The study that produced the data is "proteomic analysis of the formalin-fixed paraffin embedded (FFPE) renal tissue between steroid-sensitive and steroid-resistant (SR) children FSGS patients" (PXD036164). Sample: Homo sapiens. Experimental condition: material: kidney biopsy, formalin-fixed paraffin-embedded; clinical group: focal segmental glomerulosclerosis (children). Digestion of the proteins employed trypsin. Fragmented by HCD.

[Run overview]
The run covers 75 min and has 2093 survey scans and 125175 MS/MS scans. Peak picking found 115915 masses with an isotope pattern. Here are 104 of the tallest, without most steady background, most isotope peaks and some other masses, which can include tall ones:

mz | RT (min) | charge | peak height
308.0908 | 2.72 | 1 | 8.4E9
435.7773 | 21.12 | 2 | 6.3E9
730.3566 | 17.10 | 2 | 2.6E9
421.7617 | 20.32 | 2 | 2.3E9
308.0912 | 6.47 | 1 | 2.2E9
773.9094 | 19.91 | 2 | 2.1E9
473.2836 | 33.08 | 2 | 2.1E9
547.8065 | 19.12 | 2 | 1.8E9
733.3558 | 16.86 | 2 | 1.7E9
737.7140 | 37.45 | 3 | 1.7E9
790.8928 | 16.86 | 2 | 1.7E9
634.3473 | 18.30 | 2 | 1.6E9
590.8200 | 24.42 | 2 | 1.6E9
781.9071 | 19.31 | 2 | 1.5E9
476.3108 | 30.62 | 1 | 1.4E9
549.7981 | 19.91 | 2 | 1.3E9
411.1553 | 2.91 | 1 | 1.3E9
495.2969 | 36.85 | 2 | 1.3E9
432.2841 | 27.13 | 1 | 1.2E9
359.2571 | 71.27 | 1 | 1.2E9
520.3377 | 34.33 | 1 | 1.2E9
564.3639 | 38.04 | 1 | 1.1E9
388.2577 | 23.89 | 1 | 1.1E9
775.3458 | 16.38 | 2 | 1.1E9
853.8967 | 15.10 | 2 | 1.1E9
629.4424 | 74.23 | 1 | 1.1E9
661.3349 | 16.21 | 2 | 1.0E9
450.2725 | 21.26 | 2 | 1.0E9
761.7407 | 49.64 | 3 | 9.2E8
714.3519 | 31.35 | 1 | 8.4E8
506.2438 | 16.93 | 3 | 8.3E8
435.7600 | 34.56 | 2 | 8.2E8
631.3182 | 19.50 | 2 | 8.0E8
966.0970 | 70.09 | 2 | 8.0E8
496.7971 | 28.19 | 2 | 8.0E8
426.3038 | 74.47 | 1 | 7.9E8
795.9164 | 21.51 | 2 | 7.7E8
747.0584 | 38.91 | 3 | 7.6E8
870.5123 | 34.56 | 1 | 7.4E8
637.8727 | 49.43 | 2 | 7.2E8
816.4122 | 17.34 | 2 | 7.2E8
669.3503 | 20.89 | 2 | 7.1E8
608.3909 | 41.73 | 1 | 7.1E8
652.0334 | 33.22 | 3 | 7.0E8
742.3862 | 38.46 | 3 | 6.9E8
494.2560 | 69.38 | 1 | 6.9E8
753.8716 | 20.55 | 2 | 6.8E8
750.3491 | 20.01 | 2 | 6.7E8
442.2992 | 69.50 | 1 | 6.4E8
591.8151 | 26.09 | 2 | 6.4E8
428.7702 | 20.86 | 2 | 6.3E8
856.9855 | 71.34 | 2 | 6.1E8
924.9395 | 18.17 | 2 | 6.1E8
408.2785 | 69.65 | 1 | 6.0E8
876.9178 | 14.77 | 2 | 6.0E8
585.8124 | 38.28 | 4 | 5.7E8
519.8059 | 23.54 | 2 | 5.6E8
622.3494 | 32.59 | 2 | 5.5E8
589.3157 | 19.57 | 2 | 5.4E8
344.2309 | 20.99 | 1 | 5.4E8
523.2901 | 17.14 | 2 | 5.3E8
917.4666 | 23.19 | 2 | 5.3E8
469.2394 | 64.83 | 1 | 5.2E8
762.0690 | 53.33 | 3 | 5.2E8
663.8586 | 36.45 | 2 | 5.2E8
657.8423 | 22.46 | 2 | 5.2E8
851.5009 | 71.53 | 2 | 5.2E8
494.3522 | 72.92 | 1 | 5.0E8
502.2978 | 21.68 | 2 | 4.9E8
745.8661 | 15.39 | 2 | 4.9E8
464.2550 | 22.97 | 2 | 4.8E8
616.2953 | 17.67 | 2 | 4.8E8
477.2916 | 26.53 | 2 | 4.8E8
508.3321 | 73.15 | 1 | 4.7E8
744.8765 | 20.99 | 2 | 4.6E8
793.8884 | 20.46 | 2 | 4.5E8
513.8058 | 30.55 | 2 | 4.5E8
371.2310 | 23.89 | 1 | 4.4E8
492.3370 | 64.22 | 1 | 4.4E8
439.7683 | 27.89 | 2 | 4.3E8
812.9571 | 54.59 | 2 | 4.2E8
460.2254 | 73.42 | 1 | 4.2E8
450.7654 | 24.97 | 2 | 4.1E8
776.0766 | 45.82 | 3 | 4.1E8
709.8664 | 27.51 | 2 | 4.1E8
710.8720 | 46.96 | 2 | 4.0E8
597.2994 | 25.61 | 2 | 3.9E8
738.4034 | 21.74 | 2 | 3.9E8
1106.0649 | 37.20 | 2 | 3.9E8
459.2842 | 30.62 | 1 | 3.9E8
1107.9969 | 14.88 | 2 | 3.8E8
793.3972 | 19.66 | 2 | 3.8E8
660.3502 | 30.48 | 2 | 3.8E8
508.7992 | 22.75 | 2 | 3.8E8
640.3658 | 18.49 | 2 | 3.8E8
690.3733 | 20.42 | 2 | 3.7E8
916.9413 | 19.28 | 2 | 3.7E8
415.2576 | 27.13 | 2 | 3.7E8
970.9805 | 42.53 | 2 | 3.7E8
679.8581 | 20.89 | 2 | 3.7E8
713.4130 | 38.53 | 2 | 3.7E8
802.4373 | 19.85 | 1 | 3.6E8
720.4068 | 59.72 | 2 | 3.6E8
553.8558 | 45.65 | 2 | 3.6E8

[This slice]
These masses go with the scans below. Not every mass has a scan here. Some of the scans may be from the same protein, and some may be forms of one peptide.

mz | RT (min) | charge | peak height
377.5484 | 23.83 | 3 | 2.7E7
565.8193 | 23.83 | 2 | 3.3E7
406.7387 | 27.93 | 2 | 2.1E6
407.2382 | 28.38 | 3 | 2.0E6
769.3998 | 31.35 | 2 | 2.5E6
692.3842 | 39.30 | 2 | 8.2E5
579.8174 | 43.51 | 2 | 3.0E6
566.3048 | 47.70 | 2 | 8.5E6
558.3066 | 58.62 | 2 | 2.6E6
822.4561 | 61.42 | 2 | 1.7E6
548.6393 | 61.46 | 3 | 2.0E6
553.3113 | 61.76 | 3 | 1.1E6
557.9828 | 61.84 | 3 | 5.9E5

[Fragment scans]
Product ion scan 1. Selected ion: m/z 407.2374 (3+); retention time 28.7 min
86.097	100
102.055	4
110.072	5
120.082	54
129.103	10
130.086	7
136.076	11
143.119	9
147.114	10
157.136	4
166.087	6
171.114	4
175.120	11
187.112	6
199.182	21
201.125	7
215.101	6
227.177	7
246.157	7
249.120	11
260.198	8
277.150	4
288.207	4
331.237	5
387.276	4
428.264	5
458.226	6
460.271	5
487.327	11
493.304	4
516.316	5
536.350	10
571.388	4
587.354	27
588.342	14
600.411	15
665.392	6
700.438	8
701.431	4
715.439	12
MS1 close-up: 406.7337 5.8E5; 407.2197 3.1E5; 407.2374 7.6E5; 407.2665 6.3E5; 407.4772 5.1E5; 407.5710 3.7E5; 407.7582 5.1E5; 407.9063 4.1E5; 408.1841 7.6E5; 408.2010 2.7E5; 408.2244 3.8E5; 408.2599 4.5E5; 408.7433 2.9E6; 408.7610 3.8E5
Annotated peaks: imm L/I at 86.097; y1 at 147.114; y1-H2O at 129.103; y2 at 260.198; y1-NH3 at 130.086; y9++ at 516.316; imm E at 102.055
What it could be: {"TSNKEISSILK": "90%"}

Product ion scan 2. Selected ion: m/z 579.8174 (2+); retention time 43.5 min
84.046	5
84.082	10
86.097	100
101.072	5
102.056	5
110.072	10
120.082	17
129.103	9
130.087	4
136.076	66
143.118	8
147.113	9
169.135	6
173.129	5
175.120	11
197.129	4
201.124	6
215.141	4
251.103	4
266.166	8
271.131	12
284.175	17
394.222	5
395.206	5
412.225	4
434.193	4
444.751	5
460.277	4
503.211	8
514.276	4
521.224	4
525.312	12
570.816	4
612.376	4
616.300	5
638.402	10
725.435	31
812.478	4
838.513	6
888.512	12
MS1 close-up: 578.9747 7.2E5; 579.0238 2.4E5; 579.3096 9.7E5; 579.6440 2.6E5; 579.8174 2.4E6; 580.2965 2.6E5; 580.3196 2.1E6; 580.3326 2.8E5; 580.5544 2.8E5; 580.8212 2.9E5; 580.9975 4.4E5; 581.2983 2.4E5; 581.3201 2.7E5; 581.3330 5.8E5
Annotated peaks: imm L/I at 86.097; imm Y at 136.076; y6 at 725.435; y2 at 284.175; b2 at 271.131; y4 at 525.312; imm K-NH3 at 84.082; imm H at 110.072; y5 at 638.402; y1-H2O at 129.103; y1 at 147.113; b4-H2O at 503.211; SI internal at 201.124; y3-NH3 at 395.206; imm Q at 101.072; y7++ at 444.751; SI-CO internal at 173.129; y3-H2O at 394.222; imm E-H2O at 84.046; imm E at 102.056; b5-H2O at 616.300; y3 at 412.225; y1-NH3 at 130.087; b3 at 434.193; YS internal at 251.103; b4 at 521.224; p-H2O++ at 570.816
What it could be: {"[Formyl]-ELYSILQHK": "85%"}

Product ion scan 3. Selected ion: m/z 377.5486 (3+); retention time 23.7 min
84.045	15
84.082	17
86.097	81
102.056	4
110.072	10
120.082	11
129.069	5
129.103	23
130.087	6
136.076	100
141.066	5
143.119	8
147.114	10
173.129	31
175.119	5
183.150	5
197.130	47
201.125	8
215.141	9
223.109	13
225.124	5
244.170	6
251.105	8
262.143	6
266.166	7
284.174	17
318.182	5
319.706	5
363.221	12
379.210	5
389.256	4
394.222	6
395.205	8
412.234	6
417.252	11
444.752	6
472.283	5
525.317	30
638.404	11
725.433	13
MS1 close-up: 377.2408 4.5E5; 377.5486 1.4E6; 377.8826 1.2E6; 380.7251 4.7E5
Against scan 2, this peptide measures about 28.00 Da lighter. Recurring here: scan 2's y1, y2, y3, y4, y5, y6 and y7++.
Annotated peaks: imm Y at 136.076; imm L/I at 86.097; SI-CO internal at 173.129; y4 at 525.317; y1-H2O at 129.103; imm K-NH3 at 84.082; y2 at 284.174; imm E-H2O at 84.045; y6 at 725.433; YS-CO internal at 223.109; y6++ at 363.221; y5 at 638.404; y1 at 147.114; imm H at 110.072; a2 at 215.141; YS internal at 251.105; SI internal at 201.125; y3-NH3 at 395.205; y7++ at 444.752; y1-NH3 at 130.087; y3-H2O at 394.222; y3 at 412.234; b2-H2O at 225.124; y5++ at 319.706; LQH internal at 379.210; a1 at 102.056
What it could be: {"ELYSILQHK": "99%"}

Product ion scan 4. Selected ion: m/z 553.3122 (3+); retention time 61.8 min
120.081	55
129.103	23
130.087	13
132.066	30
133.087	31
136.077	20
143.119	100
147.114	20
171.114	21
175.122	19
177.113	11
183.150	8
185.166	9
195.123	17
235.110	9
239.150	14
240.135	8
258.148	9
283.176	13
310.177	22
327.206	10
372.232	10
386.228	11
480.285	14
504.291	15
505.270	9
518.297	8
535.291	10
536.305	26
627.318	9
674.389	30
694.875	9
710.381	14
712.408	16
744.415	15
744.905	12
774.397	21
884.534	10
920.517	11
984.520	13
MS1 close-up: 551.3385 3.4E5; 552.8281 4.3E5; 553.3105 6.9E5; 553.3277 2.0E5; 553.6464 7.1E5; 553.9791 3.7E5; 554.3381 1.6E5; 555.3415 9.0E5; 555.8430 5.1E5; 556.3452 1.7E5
Annotated peaks: a2 at 143.119; imm F at 120.081; b6 at 674.389; y1-H2O at 129.103; y2 at 310.177; y6 at 774.397; b2 at 171.114; y1 at 147.114; imm Y at 136.077; y12-CH4SO++ at 712.408; y12++ at 744.415; y4 at 480.285; y8 at 984.520; y1-NH3 at 130.087; b7++ at 386.228; b8 at 884.534; DK[Methyl] internal at 258.148; y5 at 627.318; y11++ at 694.875
What it could be: {"GLVDK[Methyl]FPLFM[Oxidation]AVYK": "70%", "GLVD[Methyl]KFPLFM[Oxidation]AVYK": "20%"}
Same sequence; the site is what is uncertain.

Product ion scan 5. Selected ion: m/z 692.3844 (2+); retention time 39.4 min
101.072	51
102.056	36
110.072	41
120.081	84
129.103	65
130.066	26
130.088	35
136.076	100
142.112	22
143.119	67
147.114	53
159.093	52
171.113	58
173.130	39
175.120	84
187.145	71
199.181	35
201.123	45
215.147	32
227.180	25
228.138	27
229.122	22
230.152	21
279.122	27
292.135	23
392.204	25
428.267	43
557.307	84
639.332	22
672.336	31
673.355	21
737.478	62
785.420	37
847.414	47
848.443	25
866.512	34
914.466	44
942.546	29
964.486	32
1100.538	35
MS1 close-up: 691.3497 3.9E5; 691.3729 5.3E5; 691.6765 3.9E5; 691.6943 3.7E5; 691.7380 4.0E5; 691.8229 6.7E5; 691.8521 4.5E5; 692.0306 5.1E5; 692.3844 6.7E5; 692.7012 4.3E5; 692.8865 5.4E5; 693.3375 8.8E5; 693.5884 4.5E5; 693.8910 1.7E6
Annotated peaks: y1 at 175.120; y5 at 557.307; a2 at 143.119; b2 at 171.113; y8 at 914.466; y7 at 785.420; imm E at 102.056; y6 at 672.336
What it could be: {"AVLSVELDPVEGR": "99%"}

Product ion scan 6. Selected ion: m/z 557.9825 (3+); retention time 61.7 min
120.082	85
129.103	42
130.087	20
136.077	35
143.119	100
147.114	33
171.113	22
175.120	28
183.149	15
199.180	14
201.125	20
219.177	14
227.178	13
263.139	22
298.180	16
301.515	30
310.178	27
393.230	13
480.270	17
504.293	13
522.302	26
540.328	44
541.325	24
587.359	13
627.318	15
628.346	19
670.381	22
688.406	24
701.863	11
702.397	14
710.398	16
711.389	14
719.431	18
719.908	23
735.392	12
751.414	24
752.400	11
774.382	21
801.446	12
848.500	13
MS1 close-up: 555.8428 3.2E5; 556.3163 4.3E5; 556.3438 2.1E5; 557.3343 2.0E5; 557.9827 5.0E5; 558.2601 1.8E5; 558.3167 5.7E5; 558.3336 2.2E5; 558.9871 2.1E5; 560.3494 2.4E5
Annotated peaks: a2 at 143.119; imm F at 120.082; y1-H2O at 129.103; imm Y at 136.077; y1 at 147.114; y2 at 310.178; y12++ at 751.414; b6 at 688.406; b5 at 541.325; b6-H2O at 670.381; b2 at 171.113; VY internal at 263.139; y6 at 774.382; y1-NH3 at 130.087; y5 at 627.318; b7++ at 393.230; y11++ at 701.863
What it could be: {"GLVDK[Dimethyl]FPLFM[Oxidation]AVYK": "85%"}

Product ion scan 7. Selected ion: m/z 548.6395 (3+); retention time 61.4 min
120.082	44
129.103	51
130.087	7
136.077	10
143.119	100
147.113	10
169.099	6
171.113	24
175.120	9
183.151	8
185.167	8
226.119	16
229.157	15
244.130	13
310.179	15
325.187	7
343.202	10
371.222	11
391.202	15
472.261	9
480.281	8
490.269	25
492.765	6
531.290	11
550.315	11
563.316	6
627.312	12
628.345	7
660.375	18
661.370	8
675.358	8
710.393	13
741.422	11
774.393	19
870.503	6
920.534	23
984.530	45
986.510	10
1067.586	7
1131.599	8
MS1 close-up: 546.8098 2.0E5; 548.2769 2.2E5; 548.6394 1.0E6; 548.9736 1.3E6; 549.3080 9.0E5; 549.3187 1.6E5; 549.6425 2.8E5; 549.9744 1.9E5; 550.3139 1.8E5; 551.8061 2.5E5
Compared with scan 6, the neutral mass is about 28.03 Da lighter. Shared peaks include that scan's b2, y1, y2, y5 and y6. Moved by the same mass: that scan's b6 to 660.375.
Annotated peaks: a2 at 143.119; y1-H2O at 129.103; y8 at 984.530; imm F at 120.082; VDKF internal at 490.269; b2 at 171.113; y6 at 774.393; b6 at 660.375; y2 at 310.179; DKF internal at 391.202; y6-CH4SO at 710.393; DK internal at 244.130; y5 at 627.312; imm Y at 136.077; y1 at 147.113; y4 at 480.281; PLFM[Oxidation]AV internal at 675.358; y9 at 1131.599; y1-NH3 at 130.087; b8 at 870.503; y8++ at 492.765
What it could be: {"GLVDKFPLFM[Oxidation]AVYK": "99%"}

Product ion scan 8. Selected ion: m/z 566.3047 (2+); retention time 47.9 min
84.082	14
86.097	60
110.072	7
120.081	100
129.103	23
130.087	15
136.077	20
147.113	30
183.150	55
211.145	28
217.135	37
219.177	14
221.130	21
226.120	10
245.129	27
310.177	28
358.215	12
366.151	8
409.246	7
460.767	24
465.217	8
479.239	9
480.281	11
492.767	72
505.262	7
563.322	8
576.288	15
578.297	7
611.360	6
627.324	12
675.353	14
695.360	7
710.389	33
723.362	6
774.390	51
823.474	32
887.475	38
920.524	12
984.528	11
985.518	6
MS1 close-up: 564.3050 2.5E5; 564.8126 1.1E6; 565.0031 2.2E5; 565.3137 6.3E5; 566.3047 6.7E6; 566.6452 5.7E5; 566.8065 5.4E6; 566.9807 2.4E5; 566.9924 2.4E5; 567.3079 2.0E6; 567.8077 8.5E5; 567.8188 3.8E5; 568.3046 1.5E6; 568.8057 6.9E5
Relative to scan 7, this peptide measures about 512.30 Da lighter. Shared peaks include scan 7's y1, y2, y4, y5, y6, y8 and y8++.
Annotated peaks: imm F at 120.081; y8++ at 492.767; imm L/I at 86.097; PL-CO internal at 183.150; y6 at 774.390; y7 at 887.475; a2 at 217.135; y6-CH4SO at 710.389; y7-CH4SO at 823.474; y1 at 147.113; y2 at 310.177; PL internal at 211.145; b2 at 245.129; y8-CH4SO++ at 460.767; y1-H2O at 129.103; imm Y at 136.077; y1-NH3 at 130.087; PLFM[Oxidation]A internal at 576.288; PLFM[Oxidation]AV internal at 675.353; imm K-NH3 at 84.082; y8-CH4SO at 920.524; b3 at 358.215; y5 at 627.324; y8 at 984.528; y4 at 480.281; LFM[Oxidation]A internal at 479.239; FM[Oxidation]AV internal at 465.217; FM[Oxidation]A internal at 366.151; y5-CH4SO at 563.322; a6 at 695.360; y3 at 409.246; b6 at 723.362
What it could be: {"FPLFM[Oxidation]AVYK": "99%"}

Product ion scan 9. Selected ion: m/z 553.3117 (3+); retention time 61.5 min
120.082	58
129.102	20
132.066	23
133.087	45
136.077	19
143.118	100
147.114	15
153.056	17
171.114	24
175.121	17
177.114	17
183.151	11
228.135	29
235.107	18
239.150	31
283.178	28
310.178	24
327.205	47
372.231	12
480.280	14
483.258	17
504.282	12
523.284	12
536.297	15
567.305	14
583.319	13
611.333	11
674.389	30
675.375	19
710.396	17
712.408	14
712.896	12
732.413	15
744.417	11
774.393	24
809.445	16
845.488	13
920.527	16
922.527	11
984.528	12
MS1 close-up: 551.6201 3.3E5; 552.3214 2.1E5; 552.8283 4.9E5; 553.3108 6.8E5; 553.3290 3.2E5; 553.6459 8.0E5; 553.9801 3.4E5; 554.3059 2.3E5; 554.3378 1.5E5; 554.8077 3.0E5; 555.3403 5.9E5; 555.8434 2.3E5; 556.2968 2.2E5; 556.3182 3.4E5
Annotated peaks: -
What it could be: no peptide assigned

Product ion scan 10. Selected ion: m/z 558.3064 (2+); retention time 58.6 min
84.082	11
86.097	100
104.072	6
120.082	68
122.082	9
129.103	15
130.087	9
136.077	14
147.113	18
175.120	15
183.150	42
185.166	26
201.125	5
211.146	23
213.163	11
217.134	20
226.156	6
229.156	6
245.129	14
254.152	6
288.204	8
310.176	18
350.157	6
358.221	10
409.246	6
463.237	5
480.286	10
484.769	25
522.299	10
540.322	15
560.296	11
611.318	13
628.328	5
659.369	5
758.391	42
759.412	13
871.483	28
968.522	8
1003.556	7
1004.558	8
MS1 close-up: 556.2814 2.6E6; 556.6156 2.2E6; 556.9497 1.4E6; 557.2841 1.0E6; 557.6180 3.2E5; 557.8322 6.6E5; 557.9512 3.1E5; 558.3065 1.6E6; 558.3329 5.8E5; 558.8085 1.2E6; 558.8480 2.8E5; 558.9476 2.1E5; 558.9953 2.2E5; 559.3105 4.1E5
Against scan 8, this peptide measures about 16.00 Da lighter. The peaks in common include that scan's b2, y1, y2, y3 and y4. Moved by the same mass, divided by the ion's charge: scan 8's y5 to 611.318, y6 to 758.391, y7 to 871.483, y8 to 968.522, y8++ to 484.769.
Annotated peaks: imm L/I at 86.097; imm F at 120.082; y6 at 758.391; PL-CO internal at 183.150; y7 at 871.483; y8++ at 484.769; PL internal at 211.146; a2 at 217.134; y2 at 310.176; y1 at 147.113; y1-H2O at 129.103; b2 at 245.129; imm Y at 136.077; y5 at 611.318; imm K-NH3 at 84.082; y4 at 480.286; y1-NH3 at 130.087; y8 at 968.522; FMA internal at 350.157; y3 at 409.246; LFMA internal at 463.237
What it could be: {"FPLFMAVYK": "99%"}

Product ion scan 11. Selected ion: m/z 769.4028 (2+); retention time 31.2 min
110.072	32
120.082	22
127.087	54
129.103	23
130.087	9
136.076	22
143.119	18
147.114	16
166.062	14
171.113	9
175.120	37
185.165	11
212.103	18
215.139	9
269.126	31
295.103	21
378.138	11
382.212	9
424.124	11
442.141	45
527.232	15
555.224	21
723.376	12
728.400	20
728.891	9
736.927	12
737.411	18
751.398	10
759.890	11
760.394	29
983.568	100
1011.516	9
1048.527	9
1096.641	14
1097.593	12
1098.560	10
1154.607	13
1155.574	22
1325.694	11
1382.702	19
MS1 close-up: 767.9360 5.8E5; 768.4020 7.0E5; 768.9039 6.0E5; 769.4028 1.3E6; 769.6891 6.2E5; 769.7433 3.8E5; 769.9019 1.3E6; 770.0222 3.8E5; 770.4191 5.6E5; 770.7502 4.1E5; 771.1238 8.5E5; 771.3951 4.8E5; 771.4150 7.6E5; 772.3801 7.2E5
Annotated peaks: y9 at 983.568; b3 at 442.141; y1 at 175.120; imm H at 110.072; p-H2O++ at 760.394; b2 at 295.103; b4 at 555.224; a4 at 527.232; b1 at 166.062; y10 at 1096.641; b3-H2O at 424.124
What it could be: {"[Formyl]-HEM[Oxidation]LPASLIQAQR": "40%"}

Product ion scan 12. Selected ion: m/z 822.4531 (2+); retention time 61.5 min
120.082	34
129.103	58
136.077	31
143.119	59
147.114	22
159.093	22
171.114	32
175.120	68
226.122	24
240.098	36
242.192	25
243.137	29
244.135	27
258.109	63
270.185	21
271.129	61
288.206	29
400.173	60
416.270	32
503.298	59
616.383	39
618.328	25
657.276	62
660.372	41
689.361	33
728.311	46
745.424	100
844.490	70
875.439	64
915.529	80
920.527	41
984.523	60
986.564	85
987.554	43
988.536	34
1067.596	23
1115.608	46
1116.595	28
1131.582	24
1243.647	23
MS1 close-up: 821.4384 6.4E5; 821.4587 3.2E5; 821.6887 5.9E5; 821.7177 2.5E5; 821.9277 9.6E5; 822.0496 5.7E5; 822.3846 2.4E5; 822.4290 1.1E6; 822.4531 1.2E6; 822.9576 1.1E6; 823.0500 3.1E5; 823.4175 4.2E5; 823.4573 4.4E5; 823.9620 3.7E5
The same neutral mass as scan 7, at another charge and at about the same time. The peaks in common include that scan's b2, b6, y1, y8 and y9.
Annotated peaks: y8 at 984.523; a2 at 143.119; y1-H2O at 129.103; y8-CH4SO at 920.527; b6 at 660.372; imm F at 120.082; b2 at 171.114; imm Y at 136.077; b11++ at 618.328; y9 at 1131.582; y9-CH4SO at 1067.596; y1 at 147.114; b3 at 270.185
What it could be: {"GLVDKFPLFM[Oxidation]AVYK": "90%"}

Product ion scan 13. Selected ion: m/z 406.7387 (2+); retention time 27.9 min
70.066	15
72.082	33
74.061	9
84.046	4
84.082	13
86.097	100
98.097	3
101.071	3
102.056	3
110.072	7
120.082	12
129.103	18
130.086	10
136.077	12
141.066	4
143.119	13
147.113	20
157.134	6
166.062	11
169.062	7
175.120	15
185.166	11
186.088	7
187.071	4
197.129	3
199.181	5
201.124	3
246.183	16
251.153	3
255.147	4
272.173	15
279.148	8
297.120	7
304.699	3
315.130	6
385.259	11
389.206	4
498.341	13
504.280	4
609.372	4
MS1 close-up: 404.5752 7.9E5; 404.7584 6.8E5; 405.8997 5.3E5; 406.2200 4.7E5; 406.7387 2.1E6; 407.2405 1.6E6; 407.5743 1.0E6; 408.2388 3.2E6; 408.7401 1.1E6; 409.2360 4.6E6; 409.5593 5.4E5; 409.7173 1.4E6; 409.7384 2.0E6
Annotated peaks: imm L/I at 86.097; y1 at 175.120; imm P at 70.066; y2 at 272.173; y4 at 498.341; y3 at 385.259; b3-H2O at 297.120; b2-NH3 at 169.062; b2 at 186.088; b3 at 315.130; y5-H2O at 609.372; y2-NH3 at 255.147; imm E-H2O at 84.046; imm E at 102.056
What it could be: {"NAEILPR": "50%", "NAELLPR": "50%"}
These differ only by I and L, which have the same mass.

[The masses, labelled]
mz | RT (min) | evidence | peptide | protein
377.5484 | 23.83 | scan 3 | ELYSILQHK | GPD1
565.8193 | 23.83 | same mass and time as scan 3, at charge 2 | ELYSILQHK | GPD1
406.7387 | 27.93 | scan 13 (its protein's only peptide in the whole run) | NAEILPR (I or L uncertain) | TEX14 (or a close relative) (rests on one peptide)
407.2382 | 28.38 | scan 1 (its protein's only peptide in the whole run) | TSNKEISSILK | CEP170B (rests on one peptide)
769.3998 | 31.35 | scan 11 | [Formyl]-HEM[Oxidation]LPASLIQAQR (only a guess) | PGD, if the peptide is right
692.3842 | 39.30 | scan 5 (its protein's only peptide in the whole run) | AVLSVELDPVEGR | RNF123 (rests on one peptide)
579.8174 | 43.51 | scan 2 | [Formyl]-ELYSILQHK | GPD1
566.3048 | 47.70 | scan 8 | FPLFM[Oxidation]AVYK | GPD1
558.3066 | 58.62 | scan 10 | FPLFMAVYK | GPD1
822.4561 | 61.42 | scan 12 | GLVDKFPLFM[Oxidation]AVYK | GPD1
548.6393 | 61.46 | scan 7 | GLVDKFPLFM[Oxidation]AVYK | GPD1
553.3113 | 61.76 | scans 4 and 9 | GLVDK[Methyl]FPLFM[Oxidation]AVYK (site uncertain) | GPD1
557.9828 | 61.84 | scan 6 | GLVDK[Dimethyl]FPLFM[Oxidation]AVYK | GPD1

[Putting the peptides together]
- Scans 2, 3, 4, 6, 7, 8, 10 and 12: 3 peptides of Glycerol-3-phosphate dehydrogenase [NAD(+)], cytoplasmic (GPD1, P21695). These scans cover residues 305-327 of its 349 residues.